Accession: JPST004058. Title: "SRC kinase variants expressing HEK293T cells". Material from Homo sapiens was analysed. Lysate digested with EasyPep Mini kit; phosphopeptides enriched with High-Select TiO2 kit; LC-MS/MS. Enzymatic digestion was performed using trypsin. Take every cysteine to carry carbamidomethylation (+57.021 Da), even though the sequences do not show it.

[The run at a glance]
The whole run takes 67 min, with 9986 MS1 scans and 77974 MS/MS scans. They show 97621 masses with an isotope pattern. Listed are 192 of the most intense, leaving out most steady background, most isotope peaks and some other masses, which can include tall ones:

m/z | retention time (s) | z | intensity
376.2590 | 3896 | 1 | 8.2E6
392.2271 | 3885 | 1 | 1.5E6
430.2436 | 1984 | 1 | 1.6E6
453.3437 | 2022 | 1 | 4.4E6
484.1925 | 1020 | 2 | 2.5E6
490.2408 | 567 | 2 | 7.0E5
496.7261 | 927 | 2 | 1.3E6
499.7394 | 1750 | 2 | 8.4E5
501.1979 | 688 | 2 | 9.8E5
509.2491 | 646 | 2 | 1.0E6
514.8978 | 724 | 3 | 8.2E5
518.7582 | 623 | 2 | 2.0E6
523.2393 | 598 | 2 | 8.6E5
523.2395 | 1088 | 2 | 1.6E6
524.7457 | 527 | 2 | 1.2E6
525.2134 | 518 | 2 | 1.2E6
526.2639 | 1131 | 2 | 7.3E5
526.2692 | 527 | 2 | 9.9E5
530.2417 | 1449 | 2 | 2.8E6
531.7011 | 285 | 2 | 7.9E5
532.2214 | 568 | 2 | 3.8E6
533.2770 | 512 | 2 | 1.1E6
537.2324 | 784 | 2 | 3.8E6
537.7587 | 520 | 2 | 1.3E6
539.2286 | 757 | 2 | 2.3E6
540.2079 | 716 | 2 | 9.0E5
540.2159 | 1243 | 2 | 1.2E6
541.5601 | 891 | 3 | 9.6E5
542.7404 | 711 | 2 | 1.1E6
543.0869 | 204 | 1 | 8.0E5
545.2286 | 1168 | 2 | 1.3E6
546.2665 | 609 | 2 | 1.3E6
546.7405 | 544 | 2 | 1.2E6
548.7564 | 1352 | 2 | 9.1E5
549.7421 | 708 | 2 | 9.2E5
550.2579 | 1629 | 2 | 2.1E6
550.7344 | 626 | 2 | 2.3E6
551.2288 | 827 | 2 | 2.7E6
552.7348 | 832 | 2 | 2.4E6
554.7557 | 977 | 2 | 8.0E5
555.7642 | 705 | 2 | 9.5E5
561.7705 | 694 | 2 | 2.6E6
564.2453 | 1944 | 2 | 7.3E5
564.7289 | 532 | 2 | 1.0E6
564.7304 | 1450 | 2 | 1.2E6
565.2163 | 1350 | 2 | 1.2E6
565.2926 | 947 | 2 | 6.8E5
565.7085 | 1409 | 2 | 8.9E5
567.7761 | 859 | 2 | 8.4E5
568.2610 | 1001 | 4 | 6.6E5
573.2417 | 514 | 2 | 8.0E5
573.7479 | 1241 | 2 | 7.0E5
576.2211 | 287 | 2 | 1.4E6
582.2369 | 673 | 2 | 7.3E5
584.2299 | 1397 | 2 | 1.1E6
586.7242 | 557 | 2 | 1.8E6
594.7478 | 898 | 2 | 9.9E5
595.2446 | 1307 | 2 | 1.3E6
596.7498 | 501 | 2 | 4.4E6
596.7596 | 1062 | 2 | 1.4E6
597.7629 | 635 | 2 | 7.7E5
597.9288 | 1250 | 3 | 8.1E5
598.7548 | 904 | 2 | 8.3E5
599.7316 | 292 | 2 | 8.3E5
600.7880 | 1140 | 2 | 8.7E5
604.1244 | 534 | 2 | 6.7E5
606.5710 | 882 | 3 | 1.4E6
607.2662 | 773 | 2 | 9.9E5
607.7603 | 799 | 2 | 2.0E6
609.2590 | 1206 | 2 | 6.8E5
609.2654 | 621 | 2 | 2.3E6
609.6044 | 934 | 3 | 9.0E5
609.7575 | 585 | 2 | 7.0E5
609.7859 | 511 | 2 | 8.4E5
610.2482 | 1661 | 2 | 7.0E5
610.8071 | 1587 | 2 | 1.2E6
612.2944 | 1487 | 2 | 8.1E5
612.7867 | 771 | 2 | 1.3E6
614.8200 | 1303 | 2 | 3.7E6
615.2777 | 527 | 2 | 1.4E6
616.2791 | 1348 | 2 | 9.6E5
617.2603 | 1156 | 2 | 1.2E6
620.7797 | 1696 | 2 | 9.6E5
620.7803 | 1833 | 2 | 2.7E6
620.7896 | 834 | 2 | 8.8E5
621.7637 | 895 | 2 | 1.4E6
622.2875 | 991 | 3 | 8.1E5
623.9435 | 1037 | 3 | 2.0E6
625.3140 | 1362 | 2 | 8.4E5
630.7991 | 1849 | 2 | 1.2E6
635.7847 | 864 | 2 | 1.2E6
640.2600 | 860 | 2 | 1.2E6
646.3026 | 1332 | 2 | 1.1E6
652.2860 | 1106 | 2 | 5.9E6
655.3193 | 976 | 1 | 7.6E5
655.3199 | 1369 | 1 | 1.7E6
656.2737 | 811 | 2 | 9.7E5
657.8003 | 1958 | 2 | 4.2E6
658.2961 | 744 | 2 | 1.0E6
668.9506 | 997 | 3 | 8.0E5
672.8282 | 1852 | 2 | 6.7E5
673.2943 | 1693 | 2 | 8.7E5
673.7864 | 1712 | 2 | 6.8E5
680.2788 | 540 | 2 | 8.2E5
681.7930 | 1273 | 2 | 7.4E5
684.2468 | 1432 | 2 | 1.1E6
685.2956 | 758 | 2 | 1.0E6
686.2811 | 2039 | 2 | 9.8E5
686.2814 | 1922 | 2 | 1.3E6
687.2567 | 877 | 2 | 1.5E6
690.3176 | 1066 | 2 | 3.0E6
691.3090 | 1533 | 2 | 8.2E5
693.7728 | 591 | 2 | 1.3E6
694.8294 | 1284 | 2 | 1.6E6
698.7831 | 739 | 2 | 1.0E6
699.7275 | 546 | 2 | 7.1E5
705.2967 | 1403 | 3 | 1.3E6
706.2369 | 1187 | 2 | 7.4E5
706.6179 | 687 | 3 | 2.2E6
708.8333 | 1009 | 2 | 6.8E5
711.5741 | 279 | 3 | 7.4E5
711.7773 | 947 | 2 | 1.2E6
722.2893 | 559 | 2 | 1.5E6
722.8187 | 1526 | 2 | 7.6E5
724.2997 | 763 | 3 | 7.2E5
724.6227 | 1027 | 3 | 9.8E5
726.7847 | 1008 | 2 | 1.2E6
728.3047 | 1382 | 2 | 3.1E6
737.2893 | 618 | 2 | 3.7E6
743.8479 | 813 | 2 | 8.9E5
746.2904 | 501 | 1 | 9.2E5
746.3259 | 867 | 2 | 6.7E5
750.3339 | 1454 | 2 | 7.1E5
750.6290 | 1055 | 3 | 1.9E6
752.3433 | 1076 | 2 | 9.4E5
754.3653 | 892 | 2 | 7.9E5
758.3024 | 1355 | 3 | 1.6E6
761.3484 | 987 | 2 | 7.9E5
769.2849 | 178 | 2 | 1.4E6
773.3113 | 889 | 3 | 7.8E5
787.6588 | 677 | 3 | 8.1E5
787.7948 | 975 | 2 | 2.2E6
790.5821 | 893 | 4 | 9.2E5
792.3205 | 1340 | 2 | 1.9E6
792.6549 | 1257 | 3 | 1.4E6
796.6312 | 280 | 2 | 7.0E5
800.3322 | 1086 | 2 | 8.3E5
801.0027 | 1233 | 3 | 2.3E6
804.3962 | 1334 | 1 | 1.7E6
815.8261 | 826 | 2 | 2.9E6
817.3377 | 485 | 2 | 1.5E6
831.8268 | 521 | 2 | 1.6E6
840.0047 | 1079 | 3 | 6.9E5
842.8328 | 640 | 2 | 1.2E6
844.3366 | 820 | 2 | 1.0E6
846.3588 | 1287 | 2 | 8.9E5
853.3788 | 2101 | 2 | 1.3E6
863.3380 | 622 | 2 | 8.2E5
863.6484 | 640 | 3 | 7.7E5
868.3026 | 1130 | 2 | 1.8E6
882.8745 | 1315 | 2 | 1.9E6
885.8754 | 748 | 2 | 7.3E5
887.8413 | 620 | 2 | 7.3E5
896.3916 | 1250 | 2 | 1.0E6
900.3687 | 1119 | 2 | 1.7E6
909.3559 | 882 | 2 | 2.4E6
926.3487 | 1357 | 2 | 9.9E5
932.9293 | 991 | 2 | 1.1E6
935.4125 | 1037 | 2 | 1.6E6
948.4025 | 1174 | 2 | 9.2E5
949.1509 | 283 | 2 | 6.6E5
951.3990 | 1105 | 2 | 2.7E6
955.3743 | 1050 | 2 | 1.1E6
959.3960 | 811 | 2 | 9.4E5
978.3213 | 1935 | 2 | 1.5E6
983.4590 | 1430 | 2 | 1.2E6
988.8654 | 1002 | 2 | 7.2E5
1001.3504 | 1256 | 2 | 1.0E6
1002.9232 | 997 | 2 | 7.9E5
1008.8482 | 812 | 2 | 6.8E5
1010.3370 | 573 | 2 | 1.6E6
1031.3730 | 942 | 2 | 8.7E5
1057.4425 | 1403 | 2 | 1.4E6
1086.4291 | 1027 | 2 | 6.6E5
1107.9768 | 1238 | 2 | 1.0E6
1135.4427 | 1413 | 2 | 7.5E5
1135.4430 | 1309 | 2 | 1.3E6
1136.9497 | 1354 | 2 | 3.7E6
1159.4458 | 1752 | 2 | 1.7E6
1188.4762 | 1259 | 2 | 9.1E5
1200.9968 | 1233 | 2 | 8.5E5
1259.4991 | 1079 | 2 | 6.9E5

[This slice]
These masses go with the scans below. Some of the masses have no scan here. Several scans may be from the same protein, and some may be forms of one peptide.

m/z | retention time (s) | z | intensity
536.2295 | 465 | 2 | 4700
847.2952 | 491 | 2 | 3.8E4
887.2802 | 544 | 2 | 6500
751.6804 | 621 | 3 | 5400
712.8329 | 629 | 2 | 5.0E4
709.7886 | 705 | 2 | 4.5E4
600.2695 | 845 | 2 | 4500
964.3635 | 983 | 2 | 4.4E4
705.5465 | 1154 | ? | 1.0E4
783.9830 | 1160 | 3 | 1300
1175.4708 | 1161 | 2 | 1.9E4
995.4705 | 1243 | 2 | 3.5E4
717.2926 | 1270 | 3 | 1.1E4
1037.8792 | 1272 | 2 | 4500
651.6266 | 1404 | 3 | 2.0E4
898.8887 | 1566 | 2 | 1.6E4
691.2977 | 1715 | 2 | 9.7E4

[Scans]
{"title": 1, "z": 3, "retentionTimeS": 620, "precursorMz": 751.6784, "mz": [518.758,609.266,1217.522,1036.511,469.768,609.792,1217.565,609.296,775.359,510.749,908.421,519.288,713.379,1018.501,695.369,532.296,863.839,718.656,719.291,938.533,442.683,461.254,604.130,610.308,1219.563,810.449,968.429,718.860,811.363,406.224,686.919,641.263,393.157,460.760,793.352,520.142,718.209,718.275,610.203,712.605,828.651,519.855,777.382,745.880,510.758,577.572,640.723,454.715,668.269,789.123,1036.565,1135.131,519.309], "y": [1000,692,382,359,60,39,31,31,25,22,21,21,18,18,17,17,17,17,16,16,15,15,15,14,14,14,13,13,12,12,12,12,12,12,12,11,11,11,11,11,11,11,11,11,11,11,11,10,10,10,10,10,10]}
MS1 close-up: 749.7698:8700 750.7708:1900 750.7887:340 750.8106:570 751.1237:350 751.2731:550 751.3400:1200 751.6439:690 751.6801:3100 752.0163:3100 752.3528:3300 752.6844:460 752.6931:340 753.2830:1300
Suggested sequence: no confident match

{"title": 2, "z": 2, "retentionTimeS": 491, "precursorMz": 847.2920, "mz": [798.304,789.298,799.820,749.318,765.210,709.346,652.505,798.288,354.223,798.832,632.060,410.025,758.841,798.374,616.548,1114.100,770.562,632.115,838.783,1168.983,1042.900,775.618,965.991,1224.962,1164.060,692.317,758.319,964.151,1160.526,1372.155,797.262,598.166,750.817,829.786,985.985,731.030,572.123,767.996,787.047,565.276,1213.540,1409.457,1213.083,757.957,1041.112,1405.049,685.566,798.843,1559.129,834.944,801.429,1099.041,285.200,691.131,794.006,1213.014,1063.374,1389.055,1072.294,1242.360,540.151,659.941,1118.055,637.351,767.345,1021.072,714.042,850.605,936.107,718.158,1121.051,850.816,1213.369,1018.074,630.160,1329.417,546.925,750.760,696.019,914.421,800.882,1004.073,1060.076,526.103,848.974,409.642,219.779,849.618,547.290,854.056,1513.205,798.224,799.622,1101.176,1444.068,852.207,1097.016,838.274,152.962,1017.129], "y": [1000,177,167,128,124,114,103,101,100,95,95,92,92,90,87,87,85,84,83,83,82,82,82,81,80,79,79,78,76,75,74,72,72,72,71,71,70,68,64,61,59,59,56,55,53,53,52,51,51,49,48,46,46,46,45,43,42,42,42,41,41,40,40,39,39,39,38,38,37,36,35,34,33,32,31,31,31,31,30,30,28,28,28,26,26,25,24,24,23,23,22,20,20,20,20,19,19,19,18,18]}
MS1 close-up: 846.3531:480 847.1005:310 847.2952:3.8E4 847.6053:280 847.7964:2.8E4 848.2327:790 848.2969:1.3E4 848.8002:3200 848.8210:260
Suggested sequence: no peptide assigned

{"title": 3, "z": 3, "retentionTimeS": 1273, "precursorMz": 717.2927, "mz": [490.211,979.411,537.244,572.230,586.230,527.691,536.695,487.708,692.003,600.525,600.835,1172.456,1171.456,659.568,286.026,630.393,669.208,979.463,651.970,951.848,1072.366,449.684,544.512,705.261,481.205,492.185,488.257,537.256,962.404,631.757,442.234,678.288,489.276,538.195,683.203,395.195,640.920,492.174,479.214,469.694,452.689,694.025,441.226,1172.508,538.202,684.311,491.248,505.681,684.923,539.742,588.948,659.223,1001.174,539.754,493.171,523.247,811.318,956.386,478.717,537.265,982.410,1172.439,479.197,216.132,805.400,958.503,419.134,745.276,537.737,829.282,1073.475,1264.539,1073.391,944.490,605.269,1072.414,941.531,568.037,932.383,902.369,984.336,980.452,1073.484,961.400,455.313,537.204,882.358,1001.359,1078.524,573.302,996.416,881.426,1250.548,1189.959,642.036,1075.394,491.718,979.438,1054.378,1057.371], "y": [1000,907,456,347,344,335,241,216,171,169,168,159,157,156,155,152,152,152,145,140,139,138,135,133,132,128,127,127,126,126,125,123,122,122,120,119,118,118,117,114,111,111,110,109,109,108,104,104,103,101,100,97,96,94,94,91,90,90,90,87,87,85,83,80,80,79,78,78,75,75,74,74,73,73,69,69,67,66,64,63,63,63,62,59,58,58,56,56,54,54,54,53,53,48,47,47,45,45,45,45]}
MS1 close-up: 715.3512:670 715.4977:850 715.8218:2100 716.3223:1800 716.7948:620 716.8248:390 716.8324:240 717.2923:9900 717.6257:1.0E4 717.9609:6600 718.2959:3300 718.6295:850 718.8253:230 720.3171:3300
Suggested sequence: RSS[+79.9663]QPS[+79.9663]PTAVPASDS[+79.9663]PPTK
Chance of being right: 40%
Runners-up: RS[+79.9663]SQPS[+79.9663]PTAVPASDS[+79.9663]PPTK (30%); RSS[+79.9663]QPS[+79.9663]PTAVPAS[+79.9663]DSPPTK (10%); RS[+79.9663]SQPS[+79.9663]PTAVPAS[+79.9663]DSPPTK (5%); another sequence or form (15%)
Too few site-determining ions to place the modification firmly.
Protein: MAP7 domain-containing protein 1 (MAP7D1, Q3KQU3)
Ion assignments for the leading candidate:
490.211 → y9(2+)
979.411 → y9
537.244 → b10-H3PO4(2+)
586.230 → b10(2+)
527.691 → b9-H2O(2+)
536.695 → b9(2+)
487.708 → b9-H3PO4(2+)
1172.456 → b10 iso1
1171.456 → b10
951.848 → b17(2+)
1072.366 → b9
705.261 → b6-H3PO4
481.205 → y9-H2O(2+)
962.404 → y9-NH3
492.174 → b8-H2O(2+)
441.226 → b4-H3PO4
539.742 → y10(2+)
811.318 → y7
1073.475 → b10-H3PO4
984.336 → b8-NH3
961.400 → y9-H2O
882.358 → y8
1001.359 → b8
881.426 → y9-H3PO4
1250.548 → y12
1054.378 → b9-H2O

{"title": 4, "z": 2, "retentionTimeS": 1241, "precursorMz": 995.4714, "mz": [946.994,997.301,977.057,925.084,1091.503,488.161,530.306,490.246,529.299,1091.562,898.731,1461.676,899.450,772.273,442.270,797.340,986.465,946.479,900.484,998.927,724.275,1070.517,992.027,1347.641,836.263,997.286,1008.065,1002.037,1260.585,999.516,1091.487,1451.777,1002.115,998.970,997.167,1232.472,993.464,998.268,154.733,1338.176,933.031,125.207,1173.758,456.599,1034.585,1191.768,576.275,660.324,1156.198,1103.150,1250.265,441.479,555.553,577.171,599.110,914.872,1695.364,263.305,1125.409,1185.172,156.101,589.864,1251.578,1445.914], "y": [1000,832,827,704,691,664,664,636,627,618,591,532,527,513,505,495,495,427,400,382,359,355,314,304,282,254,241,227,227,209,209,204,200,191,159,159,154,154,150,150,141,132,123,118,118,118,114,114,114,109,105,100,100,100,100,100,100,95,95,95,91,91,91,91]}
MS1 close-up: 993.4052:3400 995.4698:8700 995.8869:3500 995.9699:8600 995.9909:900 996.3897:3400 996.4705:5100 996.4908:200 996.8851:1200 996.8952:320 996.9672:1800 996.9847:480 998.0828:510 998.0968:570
Suggested sequence: RSSQPS[+79.9663]PTAVPASDSPPTK
Chance of being right: 45%
Runners-up: RSSQPSPT[+79.9663]AVPASDSPPTK (10%); another sequence or form (45%)
Too few site-determining ions to place the modification firmly.
Protein: MAP7 domain-containing protein 1 (MAP7D1, Q3KQU3), if the peptide is right
Ion assignments for the leading candidate:
529.299 → y5
899.450 → y9
442.270 → y4
986.465 → precursor-H2O(2+)
946.479 → precursor-H3PO4(2+)
1091.487 → b10

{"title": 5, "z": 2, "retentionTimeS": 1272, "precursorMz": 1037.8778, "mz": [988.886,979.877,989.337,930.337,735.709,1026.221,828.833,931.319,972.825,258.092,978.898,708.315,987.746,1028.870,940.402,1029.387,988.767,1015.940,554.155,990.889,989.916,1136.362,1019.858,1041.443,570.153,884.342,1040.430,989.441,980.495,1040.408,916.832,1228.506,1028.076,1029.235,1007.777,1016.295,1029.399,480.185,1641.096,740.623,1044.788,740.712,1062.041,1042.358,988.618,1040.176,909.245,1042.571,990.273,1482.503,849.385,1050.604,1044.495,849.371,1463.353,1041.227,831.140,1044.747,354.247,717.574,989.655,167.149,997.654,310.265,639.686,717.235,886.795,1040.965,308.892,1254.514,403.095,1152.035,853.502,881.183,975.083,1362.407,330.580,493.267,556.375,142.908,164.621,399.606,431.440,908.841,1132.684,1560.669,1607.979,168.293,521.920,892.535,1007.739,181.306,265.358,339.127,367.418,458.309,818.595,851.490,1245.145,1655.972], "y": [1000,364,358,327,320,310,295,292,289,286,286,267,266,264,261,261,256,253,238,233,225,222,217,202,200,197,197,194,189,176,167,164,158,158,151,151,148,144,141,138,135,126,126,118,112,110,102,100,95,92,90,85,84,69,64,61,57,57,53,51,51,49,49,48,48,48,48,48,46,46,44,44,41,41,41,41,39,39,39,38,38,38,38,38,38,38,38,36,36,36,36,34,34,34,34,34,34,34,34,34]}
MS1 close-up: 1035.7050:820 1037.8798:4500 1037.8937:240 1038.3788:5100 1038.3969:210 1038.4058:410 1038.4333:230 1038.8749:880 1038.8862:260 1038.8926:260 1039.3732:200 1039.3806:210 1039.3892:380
Suggested sequence: KS[+79.9663]PSS[+79.9663]DSWTCADTSTER
Chance of being right: 40%
Runners-up: KS[+79.9663]PSSDS[+79.9663]WTCADTSTER (20%); KS[+79.9663]PS[+79.9663]SDSWTCADTSTER (15%); KSPS[+79.9663]S[+79.9663]DSWTCADTSTER (10%); another sequence or form (15%)
Too few site-determining ions to place the modification firmly.
Protein: ADP-ribosylation factor GTPase-activating protein 1 (ARFGAP1, Q8N6T3), if the peptide is right
Ion assignments for the leading candidate:
988.886 → precursor-H3PO4(2+)
708.315 → y6
1028.870 → precursor-H2O(2+)
1136.362 → b9
1040.430 → y9
480.185 → b4
639.686 → b10-H2O(2+)

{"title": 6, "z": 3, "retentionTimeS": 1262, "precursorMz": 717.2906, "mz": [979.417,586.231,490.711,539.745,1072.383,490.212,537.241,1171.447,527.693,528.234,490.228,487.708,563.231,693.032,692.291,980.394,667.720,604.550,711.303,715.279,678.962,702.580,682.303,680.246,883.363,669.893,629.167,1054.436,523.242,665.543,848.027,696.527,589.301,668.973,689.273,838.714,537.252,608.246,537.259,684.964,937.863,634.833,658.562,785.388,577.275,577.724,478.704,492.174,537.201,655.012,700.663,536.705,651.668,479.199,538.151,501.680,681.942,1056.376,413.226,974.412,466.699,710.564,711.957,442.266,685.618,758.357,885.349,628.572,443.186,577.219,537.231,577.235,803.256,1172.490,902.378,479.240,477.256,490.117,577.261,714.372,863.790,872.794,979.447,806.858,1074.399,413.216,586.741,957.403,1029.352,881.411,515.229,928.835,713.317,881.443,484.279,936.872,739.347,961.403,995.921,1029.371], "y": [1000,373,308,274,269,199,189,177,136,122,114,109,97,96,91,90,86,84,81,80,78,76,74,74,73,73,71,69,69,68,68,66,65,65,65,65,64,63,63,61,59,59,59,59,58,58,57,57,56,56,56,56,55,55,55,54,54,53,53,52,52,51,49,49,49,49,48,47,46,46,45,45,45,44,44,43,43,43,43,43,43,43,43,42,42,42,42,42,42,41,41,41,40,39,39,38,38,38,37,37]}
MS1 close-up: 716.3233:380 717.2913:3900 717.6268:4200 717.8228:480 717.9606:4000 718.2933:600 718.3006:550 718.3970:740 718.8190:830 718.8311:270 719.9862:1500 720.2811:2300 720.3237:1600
Suggested sequence: no reliable match

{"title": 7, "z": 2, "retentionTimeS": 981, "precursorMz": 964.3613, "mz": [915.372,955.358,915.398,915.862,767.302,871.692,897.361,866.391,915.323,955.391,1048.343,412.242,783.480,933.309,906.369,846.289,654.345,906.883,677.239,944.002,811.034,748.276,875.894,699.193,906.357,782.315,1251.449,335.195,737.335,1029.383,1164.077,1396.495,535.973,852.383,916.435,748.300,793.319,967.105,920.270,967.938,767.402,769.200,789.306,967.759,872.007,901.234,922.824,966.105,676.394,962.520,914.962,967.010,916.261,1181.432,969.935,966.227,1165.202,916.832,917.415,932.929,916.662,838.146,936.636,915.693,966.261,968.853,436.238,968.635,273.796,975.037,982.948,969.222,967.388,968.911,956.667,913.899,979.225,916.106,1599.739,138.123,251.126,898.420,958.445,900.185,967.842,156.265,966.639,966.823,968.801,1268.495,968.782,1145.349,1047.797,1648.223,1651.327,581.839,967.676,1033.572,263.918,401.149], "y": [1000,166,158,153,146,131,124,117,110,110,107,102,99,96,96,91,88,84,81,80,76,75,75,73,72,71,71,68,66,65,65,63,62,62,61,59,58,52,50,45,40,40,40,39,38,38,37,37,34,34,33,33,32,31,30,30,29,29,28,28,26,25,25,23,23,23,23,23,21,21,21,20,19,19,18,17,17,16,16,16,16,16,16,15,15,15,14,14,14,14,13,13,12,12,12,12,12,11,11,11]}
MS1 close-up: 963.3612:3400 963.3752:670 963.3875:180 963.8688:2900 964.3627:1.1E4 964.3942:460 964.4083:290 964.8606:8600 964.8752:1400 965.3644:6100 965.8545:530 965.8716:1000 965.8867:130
Suggested sequence: RTHS[+79.9663]DAS[+79.9663]DDEAFTTSK
Chance of being right: 55%
Runners-up: RT[+79.9663]HSDAS[+79.9663]DDEAFTTSK (25%); another sequence or form (20%)
Too few site-determining ions to place the modification firmly.
Protein: Rho GTPase-activating protein 5 (ARHGAP5, Q13017)
Ion assignments for the leading candidate:
915.372 → precursor-H3PO4(2+)
955.358 → precursor-H2O(2+)
654.345 → y6
677.239 → b5
748.276 → b6
335.195 → y3
436.238 → y4
898.420 → y8
1145.349 → b9

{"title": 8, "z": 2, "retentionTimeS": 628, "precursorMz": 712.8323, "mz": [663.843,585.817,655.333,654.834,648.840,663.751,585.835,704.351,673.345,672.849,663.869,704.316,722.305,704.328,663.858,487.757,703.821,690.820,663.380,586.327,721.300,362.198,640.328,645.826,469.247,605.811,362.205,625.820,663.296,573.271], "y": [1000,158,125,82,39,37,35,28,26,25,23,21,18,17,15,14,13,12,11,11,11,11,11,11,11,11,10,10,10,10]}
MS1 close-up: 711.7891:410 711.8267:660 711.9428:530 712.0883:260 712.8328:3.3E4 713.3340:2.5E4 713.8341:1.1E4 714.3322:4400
Suggested sequence: SS[+79.9663]PVNRPSSATNK
Chance of being right: 75%
Runners-up: S[+79.9663]SPVNRPSSATNK (15%)
Too few site-determining ions to place the modification firmly.
Protein: E1A-binding protein p400 (EP400, Q96L91)
Ion assignments for the leading candidate:
663.843 → precursor-H3PO4(2+)
585.817 → y11(2+)
704.316 → precursor-NH3(2+)
704.328 → precursor-H2O(2+) iso1
487.757 → y9(2+)
703.821 → precursor-H2O(2+)
721.300 → b6
362.205 → y3

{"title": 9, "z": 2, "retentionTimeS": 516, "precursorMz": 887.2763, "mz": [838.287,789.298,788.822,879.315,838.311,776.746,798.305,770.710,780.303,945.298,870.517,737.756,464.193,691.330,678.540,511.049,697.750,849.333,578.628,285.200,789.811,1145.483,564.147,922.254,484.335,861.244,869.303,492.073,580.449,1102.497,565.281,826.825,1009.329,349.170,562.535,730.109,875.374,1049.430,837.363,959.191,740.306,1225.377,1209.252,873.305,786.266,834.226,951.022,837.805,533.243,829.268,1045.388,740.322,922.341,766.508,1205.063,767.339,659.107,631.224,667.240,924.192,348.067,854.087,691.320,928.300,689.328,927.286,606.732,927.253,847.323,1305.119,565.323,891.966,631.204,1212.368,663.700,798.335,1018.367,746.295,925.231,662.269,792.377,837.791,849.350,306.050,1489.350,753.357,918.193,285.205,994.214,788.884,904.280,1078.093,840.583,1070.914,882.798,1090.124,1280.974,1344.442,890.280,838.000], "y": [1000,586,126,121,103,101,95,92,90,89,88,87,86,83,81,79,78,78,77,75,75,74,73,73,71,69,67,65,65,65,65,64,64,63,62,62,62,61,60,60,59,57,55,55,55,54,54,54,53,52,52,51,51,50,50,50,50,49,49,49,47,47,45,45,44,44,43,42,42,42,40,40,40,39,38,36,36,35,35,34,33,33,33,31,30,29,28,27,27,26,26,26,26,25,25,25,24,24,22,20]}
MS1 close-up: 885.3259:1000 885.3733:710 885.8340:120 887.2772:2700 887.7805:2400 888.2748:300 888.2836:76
Suggested sequence: RKS[+79.9663]LS[+79.9663]DS[+79.9663]ES[+79.9663]DDSK
Chance of being right: 50%
Runners-up: another sequence or form (50%)
Protein: Chromobox protein homolog 3 (CBX3, Q13185), if the peptide is right
Ion assignments:
838.287 → precursor-H3PO4(2+)
770.710 → b11(2+)
464.193 → y4
565.281 → b4
349.170 → y3
1209.252 → y9
829.268 → y7-H3PO4
1045.388 → b8-H3PO4
927.253 → y7
847.323 → b6
631.204 → y5
1212.368 → b9-H3PO4
662.269 → y6-H3PO4
1489.350 → y11
285.205 → b2

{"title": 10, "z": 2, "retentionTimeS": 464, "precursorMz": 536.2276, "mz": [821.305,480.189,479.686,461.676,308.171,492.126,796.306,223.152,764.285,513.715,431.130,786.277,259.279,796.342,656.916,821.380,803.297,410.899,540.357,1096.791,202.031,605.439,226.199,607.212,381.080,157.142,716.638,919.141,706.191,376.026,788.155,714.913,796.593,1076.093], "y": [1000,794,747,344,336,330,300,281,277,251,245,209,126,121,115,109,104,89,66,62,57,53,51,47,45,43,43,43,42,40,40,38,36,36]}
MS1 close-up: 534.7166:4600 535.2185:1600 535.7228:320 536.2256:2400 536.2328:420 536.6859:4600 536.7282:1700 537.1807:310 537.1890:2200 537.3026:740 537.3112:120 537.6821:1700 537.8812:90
Suggested sequence: IHGAY[+79.9663]SSEK
Chance of being right: 95%
Protein: Guanine nucleotide-binding protein-like 1 (GNL1, P36915)
Ion assignments:
821.305 → y7
480.189 → y8(2+) iso1
479.686 → y8(2+)
308.171 → b3
796.306 → b7
223.152 → a2
764.285 → y6
803.297 → y7-H2O

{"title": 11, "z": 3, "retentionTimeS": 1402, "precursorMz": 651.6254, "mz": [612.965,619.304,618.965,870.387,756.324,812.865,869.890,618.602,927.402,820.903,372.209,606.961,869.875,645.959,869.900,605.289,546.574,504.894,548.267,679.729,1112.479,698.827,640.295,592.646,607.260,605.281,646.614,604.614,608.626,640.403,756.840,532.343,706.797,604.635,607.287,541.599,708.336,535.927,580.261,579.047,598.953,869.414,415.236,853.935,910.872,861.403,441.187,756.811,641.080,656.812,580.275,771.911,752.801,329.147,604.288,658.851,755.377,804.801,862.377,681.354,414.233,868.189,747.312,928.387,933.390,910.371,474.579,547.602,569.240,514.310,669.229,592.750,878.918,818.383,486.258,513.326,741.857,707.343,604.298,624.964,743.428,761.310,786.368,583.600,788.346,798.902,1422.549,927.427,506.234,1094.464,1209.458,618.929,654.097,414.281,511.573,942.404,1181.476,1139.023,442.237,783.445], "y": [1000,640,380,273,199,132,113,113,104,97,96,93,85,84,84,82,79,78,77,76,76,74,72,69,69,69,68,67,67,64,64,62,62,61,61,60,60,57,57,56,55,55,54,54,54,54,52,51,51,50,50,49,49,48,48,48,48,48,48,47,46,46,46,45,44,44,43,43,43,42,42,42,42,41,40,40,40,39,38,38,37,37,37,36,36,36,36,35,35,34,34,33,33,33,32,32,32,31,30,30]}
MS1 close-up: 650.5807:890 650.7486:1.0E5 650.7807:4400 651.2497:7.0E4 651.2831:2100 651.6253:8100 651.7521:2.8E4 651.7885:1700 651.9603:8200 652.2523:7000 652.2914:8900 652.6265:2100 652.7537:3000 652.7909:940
Suggested sequence: VDNLTY[+79.9663]RTS[+79.9663]PDSLRR
Chance of being right: 75%
Runners-up: VDNLTY[+79.9663]RT[+79.9663]SPDSLRR (15%)
Too few site-determining ions to place the modification firmly.
Protein: Serine/arginine-rich splicing factor 8 (SRSF8, Q9BRL6)
Ion assignments for the leading candidate:
619.304 → precursor-H3PO4(3+) iso1
618.965 → precursor-H3PO4(3+)
756.324 → y11(2+)
812.865 → y12(2+)
869.890 → y13(2+)
618.602 → y14(3+)
927.402 → y14(2+)
820.903 → y13-H3PO4(2+)
372.209 → y6(2+)
645.959 → precursor-NH3(3+)
1112.479 → b9-H3PO4
580.261 → y13(3+)
656.812 → y10-H3PO4(2+)
329.147 → b3
414.233 → a4
747.312 → y11-H2O(2+)
514.310 → y4-NH3
513.326 → y4-H2O
707.343 → y11-H3PO4(2+)
743.428 → y6
1422.549 → b11
506.234 → y8(2+)
942.404 → b7
442.237 → b4

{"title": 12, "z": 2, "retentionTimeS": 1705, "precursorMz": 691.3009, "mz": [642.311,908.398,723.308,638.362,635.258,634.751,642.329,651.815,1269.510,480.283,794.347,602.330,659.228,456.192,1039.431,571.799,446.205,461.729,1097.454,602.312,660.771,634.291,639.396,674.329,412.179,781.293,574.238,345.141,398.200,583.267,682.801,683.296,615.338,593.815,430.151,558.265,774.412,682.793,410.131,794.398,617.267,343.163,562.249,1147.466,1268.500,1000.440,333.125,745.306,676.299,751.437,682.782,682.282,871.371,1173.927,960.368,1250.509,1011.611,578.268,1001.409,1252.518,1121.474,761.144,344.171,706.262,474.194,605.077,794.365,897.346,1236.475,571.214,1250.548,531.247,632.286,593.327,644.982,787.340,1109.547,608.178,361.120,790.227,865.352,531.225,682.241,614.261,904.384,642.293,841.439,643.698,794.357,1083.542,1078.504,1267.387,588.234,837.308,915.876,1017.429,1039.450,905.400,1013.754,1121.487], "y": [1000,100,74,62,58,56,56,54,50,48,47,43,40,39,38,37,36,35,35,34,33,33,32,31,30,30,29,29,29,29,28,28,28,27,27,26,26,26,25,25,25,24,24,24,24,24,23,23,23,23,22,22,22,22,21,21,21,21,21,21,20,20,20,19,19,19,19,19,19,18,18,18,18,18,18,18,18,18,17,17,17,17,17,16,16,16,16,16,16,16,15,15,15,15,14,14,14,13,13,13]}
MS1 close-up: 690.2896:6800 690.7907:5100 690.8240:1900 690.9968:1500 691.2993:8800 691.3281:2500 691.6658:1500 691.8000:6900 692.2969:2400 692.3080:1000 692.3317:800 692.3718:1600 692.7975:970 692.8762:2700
Suggested sequence: IGDGMNAY[+79.9663]VAYK
Chance of being right: 95%
Protein: Sorting nexin-1 (SNX1, Q13596)
Ion assignments:
642.311 → precursor-H3PO4(2+)
908.398 → y7
723.308 → y5
635.258 → y11(2+) iso1
634.751 → y11(2+)
480.283 → y4
794.347 → y6
456.192 → b5-H2O
1039.431 → y8
446.205 → a5
343.163 → b4
1268.500 → y11
682.782 → precursor-NH3(2+)
682.282 → precursor-H2O(2+)
1250.509 → y11-H2O
474.194 → b5
571.214 → b6-NH3
588.234 → b6

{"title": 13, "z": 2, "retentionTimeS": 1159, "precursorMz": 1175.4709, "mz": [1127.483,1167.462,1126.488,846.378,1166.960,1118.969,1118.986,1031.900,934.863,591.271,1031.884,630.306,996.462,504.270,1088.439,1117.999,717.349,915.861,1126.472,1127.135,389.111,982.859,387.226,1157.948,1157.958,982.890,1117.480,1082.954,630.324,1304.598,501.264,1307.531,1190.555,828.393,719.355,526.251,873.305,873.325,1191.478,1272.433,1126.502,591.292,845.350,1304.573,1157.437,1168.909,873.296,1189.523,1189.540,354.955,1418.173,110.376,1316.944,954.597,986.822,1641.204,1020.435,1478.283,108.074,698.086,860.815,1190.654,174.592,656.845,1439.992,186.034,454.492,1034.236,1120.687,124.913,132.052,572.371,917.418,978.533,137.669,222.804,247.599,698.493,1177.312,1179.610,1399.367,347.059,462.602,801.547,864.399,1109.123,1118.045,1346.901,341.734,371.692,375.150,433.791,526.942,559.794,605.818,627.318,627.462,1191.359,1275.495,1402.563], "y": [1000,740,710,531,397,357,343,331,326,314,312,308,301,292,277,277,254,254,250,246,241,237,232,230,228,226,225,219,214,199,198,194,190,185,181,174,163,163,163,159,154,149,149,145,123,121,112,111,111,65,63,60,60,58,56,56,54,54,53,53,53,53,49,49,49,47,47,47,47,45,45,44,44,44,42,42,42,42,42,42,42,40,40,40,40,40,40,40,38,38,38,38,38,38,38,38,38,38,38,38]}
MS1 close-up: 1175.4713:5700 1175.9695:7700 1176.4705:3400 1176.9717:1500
Suggested sequence: SSLVNESETNQNSSS[+79.9663]DSEAER
Chance of being right: 85%
Runners-up: SSLVNESETNQNSS[+79.9663]SDSEAER (5%); SSLVNESETNQNS[+79.9663]SSDSEAER (5%)
Too few site-determining ions to place the modification firmly.
Protein: Transcription factor 7-like 2 (TCF7L2, Q9NQB0)
Ion assignments for the leading candidate:
1167.462 → precursor-NH3(2+) iso1
1126.488 → precursor-H3PO4(2+)
846.378 → b8
1166.960 → precursor-NH3(2+)
1031.900 → y18(2+)
591.271 → y5
630.306 → b6
1088.439 → y19(2+)
717.349 → b7
387.226 → b4
982.890 → y18-H3PO4(2+)
1082.954 → y20-H3PO4(2+)
501.264 → b5
1191.478 → y11-H3PO4
1272.433 → y11-NH3
873.296 → y7
1189.540 → b11
860.815 → y15(2+)

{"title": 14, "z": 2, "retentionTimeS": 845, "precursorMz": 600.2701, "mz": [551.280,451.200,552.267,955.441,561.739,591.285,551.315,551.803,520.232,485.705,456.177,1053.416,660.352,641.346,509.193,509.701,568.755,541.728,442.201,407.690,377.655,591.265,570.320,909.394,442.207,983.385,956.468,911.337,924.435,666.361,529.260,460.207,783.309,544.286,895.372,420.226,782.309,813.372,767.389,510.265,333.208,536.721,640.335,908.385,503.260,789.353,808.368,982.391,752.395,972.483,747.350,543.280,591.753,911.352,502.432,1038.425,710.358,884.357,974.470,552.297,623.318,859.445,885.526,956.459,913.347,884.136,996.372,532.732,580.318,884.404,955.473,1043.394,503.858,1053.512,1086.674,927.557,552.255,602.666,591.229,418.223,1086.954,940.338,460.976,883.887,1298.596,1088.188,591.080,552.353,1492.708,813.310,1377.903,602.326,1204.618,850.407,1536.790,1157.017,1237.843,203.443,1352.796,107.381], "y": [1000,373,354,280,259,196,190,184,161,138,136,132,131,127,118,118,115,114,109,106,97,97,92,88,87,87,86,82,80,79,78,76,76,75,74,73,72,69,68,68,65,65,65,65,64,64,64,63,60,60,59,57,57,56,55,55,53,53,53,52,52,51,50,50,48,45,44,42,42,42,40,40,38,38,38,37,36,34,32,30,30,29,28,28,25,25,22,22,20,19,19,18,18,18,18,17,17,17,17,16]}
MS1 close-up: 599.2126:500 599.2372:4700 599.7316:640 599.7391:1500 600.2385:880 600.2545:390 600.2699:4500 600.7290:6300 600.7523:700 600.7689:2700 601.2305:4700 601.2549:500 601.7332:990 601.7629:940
Suggested sequence: S[+79.9663]RESLEEAAK
Chance of being right: 55%
Runners-up: SRES[+79.9663]LEEAAK (40%)
Too few site-determining ions to place the modification firmly.
Protein: Transcription factor 7-like 2 (TCF7L2, Q9NQB0)
Ion assignments for the leading candidate:
551.280 → precursor-H3PO4(2+)
955.441 → b9-H3PO4
456.177 → b7(2+)
1053.416 → b9
660.352 → y6
591.265 → precursor-H2O(2+)
442.207 → b4-H3PO4
529.260 → y5-H2O
782.309 → b6
813.372 → b7-H3PO4
982.391 → b8
591.753 → precursor-NH3(2+)
911.352 → b7
884.404 → b8-H3PO4
418.223 → y4

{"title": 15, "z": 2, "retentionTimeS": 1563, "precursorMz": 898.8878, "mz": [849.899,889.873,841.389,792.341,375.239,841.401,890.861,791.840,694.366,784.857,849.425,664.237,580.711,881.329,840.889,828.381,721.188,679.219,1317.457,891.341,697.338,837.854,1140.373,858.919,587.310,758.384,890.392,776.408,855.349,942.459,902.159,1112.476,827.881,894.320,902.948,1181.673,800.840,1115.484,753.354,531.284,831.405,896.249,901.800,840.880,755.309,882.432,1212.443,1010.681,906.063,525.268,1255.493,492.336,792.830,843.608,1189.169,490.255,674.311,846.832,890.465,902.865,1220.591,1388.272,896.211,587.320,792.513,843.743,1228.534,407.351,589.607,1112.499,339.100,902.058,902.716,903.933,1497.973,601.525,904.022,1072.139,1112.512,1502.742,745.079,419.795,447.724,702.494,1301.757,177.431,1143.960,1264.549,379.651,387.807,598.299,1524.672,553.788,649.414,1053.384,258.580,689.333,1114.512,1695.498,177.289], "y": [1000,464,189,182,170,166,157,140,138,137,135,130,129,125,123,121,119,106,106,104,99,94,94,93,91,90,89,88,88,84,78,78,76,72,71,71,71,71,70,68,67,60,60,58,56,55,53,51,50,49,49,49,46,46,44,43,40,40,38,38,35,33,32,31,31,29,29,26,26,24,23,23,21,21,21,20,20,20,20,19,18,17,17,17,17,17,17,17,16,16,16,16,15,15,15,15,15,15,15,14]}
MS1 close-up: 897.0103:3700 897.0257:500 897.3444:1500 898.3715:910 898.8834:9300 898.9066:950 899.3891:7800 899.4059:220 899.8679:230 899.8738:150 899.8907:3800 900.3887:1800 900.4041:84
Suggested sequence: VDNLTY[+79.9663]RTS[+79.9663]PDSLR
Chance of being right: 50%
Runners-up: VDNLT[+79.9663]YRTS[+79.9663]PDSLR (20%); VDNLTY[+79.9663]RT[+79.9663]SPDSLR (10%); VDNLT[+79.9663]Y[+79.9663]RTSPDSLR (5%); another sequence or form (15%)
Too few site-determining ions to place the modification firmly.
Protein: Serine/arginine-rich splicing factor 8 (SRSF8, Q9BRL6)
Ion assignments for the leading candidate:
849.899 → precursor-H3PO4(2+)
889.873 → precursor-H2O(2+)
792.341 → y12(2+) iso1
375.239 → y3
791.840 → y12(2+)
587.310 → y5
855.349 → y7
1112.476 → b9-H3PO4
525.268 → b5-H2O
490.255 → y4
1524.672 → b13-H3PO4

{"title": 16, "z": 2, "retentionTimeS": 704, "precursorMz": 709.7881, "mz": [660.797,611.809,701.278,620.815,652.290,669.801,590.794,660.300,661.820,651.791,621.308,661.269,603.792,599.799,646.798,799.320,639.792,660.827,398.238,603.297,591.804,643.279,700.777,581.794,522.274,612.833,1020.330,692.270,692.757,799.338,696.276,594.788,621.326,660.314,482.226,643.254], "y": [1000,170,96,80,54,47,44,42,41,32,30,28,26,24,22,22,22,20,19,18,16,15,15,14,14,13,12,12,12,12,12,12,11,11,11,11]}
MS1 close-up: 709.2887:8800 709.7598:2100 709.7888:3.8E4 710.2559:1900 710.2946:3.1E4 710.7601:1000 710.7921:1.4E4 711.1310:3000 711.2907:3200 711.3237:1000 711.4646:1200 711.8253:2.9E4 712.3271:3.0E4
Suggested sequence: S[+79.9663]RYSRS[+79.9663]PYSR
Chance of being right: 20%
Runners-up: SRY[+79.9663]SRS[+79.9663]PYSR (15%); S[+79.9663]RY[+79.9663]SRSPYSR (5%); SRYS[+79.9663]RS[+79.9663]PYSR (5%); another sequence or form (55%)
Too few site-determining ions to place the modification firmly.
Protein: Serine/arginine-rich splicing factor 8 (SRSF8, Q9BRL6), if the peptide is right
Ion assignments for the leading candidate:
660.797 → precursor-H3PO4(2+)
701.278 → precursor-NH3(2+)
799.320 → b6-H3PO4
700.777 → precursor-H2O(2+)
522.274 → y4

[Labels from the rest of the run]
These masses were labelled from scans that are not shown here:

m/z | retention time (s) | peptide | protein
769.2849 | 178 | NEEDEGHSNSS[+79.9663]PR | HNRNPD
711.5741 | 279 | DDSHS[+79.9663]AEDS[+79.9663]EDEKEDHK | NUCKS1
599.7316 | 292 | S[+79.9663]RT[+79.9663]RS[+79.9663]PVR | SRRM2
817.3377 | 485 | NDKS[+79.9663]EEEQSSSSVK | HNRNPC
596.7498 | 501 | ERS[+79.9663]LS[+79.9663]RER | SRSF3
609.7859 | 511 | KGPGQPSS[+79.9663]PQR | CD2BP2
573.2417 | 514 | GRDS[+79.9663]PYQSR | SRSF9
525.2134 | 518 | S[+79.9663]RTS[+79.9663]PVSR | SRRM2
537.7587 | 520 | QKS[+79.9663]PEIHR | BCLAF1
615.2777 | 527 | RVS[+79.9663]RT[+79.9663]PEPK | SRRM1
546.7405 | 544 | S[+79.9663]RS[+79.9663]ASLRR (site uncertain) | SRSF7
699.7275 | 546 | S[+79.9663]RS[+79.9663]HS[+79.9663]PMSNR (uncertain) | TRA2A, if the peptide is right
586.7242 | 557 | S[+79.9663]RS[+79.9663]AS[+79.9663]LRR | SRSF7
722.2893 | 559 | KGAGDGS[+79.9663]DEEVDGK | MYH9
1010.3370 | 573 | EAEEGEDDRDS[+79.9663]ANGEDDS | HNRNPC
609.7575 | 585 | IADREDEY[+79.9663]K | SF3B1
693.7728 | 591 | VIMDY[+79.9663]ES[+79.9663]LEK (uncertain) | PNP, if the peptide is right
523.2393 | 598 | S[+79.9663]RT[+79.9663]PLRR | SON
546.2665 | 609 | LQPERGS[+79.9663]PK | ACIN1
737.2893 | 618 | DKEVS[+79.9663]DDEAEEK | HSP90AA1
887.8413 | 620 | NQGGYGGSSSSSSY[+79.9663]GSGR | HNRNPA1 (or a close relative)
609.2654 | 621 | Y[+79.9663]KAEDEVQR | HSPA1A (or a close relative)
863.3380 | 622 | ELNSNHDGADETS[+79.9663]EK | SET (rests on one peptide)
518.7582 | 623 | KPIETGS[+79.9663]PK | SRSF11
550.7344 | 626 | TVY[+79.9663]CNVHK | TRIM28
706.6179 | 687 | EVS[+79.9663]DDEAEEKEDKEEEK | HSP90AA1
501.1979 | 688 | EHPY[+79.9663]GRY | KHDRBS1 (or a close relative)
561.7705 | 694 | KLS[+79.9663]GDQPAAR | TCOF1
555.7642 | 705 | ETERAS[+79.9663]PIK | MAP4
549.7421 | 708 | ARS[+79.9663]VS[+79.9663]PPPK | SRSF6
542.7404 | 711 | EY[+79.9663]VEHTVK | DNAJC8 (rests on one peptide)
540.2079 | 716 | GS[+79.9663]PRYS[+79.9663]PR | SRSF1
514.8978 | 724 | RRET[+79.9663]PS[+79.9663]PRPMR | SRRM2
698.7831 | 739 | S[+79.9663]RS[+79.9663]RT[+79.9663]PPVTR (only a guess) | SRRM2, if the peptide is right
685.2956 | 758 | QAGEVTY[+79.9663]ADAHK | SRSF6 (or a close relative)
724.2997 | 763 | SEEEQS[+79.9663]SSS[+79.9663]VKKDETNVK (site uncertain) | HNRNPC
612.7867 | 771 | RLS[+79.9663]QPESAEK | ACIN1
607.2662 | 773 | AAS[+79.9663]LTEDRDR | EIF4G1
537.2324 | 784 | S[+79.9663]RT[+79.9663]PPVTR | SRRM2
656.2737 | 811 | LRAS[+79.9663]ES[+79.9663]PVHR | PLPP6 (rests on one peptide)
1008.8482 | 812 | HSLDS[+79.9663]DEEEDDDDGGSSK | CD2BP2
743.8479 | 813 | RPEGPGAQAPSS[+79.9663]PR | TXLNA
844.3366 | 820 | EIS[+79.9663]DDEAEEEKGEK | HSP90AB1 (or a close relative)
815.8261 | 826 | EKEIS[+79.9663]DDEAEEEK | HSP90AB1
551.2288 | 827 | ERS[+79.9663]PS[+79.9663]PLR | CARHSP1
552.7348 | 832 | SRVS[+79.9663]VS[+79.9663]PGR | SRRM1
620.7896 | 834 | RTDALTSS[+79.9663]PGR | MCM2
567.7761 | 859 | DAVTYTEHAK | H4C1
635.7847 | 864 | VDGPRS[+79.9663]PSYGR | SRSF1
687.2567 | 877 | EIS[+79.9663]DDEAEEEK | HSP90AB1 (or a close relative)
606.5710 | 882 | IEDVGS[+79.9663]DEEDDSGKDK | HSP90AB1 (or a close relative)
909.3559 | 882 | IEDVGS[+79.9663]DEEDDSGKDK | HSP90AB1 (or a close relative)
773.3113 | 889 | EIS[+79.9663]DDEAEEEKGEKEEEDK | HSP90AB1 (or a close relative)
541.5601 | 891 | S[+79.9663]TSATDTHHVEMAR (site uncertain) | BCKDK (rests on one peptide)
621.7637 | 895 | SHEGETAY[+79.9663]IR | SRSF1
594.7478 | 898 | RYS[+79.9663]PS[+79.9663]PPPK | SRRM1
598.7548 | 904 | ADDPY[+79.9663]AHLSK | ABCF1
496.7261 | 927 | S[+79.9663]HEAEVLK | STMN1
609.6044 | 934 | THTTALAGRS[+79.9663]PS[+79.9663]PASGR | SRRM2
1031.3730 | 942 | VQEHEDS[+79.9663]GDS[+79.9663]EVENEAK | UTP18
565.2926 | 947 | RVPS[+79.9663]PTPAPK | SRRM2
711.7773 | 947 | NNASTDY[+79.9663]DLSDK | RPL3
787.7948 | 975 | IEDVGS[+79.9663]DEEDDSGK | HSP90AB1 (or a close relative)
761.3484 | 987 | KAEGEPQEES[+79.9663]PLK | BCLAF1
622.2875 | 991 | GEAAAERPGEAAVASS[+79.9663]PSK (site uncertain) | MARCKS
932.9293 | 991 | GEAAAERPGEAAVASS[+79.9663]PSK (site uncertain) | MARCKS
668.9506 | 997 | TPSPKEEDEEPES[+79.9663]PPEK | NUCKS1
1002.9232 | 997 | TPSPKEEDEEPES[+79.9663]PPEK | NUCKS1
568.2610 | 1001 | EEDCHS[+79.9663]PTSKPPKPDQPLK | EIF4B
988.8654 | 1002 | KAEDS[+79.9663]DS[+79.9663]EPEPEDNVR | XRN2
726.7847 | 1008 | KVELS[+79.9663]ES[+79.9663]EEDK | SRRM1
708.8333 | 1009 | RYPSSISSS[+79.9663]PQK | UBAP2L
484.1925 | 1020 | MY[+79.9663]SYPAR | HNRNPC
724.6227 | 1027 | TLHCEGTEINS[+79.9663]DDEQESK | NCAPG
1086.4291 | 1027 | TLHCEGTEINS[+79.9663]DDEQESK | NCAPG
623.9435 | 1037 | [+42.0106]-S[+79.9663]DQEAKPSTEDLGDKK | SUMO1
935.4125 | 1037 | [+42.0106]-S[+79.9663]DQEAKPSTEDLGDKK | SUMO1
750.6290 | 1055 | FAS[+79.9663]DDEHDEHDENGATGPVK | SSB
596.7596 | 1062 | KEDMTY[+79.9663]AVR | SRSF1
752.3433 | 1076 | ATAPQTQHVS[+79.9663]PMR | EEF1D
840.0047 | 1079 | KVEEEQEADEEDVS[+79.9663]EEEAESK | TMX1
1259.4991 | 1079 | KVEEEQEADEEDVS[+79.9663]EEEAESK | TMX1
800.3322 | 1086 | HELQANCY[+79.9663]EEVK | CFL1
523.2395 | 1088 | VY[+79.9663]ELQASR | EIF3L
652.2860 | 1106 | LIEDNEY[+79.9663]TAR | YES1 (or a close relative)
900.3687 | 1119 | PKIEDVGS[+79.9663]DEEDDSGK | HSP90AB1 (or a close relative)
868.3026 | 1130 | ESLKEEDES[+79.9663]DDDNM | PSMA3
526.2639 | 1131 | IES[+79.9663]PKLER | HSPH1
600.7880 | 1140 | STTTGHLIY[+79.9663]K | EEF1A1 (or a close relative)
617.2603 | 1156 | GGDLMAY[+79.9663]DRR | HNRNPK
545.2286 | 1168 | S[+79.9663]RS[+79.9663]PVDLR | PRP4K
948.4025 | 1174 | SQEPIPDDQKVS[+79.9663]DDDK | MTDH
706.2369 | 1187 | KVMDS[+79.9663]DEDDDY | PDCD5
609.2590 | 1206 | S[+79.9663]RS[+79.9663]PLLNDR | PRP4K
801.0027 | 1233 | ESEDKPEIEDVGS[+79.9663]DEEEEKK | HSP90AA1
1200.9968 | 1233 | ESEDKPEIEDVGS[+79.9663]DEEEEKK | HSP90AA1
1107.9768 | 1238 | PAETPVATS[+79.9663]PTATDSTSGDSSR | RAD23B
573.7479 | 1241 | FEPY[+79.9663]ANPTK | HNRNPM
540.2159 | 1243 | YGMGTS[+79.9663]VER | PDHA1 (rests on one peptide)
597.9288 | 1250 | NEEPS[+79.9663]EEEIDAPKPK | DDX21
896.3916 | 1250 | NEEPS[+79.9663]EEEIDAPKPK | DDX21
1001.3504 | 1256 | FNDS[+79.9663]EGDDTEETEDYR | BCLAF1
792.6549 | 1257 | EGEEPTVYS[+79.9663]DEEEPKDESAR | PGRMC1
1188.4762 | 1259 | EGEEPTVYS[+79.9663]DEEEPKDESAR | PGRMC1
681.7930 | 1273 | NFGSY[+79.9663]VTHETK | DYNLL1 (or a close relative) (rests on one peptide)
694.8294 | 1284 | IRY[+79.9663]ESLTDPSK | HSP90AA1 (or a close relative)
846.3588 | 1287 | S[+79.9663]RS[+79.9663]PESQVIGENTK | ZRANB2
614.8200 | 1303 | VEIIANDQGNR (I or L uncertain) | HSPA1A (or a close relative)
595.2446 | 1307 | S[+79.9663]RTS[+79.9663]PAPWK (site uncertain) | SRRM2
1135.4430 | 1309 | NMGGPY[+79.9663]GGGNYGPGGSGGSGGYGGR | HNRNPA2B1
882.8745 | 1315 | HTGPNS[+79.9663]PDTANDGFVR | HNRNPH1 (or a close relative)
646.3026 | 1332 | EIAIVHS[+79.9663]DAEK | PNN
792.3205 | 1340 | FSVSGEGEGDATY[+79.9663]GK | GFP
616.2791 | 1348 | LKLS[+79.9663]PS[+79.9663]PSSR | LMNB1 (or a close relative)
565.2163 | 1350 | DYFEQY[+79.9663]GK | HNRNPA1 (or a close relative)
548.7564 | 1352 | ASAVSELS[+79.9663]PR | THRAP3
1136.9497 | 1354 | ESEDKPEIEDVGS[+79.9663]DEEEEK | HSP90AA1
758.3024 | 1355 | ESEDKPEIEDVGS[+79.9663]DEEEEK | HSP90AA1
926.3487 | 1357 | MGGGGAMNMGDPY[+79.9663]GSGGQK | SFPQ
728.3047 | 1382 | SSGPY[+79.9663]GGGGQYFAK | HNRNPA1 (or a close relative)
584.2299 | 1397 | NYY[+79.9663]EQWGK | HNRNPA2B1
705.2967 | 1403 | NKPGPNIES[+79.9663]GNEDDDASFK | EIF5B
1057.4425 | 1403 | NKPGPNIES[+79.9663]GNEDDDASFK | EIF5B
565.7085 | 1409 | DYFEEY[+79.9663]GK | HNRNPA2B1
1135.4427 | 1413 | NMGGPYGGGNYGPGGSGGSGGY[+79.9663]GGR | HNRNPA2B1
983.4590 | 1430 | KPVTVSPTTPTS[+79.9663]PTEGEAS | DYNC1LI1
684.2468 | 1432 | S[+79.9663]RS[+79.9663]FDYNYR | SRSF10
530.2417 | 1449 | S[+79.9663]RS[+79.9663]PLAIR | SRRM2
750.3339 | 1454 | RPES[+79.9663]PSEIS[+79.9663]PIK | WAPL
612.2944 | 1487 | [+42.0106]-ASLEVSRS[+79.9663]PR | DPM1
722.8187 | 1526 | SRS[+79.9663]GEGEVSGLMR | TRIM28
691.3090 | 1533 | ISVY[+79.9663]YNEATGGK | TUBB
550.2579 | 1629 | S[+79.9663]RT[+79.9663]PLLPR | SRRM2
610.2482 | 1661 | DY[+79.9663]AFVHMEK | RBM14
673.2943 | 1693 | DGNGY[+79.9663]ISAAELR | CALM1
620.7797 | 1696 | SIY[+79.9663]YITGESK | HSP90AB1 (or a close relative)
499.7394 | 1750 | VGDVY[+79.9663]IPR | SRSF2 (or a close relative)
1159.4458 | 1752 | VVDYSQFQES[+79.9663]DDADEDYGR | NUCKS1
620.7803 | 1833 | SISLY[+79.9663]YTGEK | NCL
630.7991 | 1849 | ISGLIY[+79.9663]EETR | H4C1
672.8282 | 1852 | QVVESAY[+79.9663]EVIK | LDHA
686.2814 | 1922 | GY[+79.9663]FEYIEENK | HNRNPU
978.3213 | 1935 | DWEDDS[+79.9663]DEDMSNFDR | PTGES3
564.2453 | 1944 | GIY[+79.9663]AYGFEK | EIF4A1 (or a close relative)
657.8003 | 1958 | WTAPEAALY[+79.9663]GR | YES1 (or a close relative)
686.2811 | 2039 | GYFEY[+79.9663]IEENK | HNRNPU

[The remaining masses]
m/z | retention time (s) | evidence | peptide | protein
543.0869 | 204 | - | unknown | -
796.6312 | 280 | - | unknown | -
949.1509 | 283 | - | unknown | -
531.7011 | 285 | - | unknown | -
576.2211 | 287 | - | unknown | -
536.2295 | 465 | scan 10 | IHGAY[+79.9663]SSEK | GNL1
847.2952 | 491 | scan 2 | unknown | -
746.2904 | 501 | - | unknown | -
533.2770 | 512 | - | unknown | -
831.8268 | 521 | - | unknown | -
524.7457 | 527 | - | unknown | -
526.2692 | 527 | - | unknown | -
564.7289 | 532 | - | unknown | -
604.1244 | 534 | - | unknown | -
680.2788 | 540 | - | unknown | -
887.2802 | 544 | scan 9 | RKS[+79.9663]LS[+79.9663]DS[+79.9663]ES[+79.9663]DDSK (uncertain) | CBX3, if the peptide is right
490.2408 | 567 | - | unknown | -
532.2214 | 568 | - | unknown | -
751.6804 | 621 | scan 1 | unknown | -
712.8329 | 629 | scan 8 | SS[+79.9663]PVNRPSSATNK (site uncertain) | EP400
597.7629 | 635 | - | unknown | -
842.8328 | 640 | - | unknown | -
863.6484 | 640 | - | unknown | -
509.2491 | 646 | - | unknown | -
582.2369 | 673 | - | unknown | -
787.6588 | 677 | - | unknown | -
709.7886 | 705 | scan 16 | S[+79.9663]RYSRS[+79.9663]PYSR (only a guess) | SRSF8, if the peptide is right
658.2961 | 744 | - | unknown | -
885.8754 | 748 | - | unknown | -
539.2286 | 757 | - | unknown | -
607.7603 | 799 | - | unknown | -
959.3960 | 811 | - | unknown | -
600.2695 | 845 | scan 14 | S[+79.9663]RESLEEAAK (site uncertain) | TCF7L2
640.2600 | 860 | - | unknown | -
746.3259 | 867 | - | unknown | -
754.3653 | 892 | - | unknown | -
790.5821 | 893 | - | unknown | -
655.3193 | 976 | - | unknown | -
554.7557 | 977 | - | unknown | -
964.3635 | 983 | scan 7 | RTHS[+79.9663]DAS[+79.9663]DDEAFTTSK (site uncertain) | ARHGAP5
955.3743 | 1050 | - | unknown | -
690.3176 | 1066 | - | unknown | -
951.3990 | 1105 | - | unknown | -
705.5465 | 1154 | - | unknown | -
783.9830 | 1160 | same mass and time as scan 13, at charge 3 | SSLVNESETNQNSSS[+79.9663]DSEAER (site uncertain) | TCF7L2
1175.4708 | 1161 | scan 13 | SSLVNESETNQNSSS[+79.9663]DSEAER (site uncertain) | TCF7L2
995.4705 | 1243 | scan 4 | RSSQPS[+79.9663]PTAVPASDSPPTK (only a guess) | MAP7D1, if the peptide is right
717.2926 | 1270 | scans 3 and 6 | RSS[+79.9663]QPS[+79.9663]PTAVPASDS[+79.9663]PPTK (site uncertain) | MAP7D1
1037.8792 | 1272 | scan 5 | KS[+79.9663]PSS[+79.9663]DSWTCADTSTER (only a guess) | ARFGAP1, if the peptide is right
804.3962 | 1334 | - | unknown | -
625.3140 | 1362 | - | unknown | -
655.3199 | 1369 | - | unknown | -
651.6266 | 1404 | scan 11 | VDNLTY[+79.9663]RTS[+79.9663]PDSLRR (site uncertain) | SRSF8
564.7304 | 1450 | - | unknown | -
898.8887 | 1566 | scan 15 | VDNLTY[+79.9663]RTS[+79.9663]PDSLR (site uncertain) | SRSF8
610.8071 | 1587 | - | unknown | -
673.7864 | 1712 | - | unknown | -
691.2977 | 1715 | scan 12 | IGDGMNAY[+79.9663]VAYK | SNX1
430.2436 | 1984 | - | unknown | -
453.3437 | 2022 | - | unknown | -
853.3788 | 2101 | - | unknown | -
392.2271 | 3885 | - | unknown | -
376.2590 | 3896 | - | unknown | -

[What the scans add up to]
- Scans 11 and 15: 2 peptides of Serine/arginine-rich splicing factor 8 (SRSF8, Q9BRL6). These scans cover residues 18-32 of its 282 residues. Scan 16 may belong here too.
- Scans 13 and 14: 2 peptides of Transcription factor 7-like 2 (TCF7L2, Q9NQB0). These scans cover residues 46-66 and 79-88 of its 619 residues.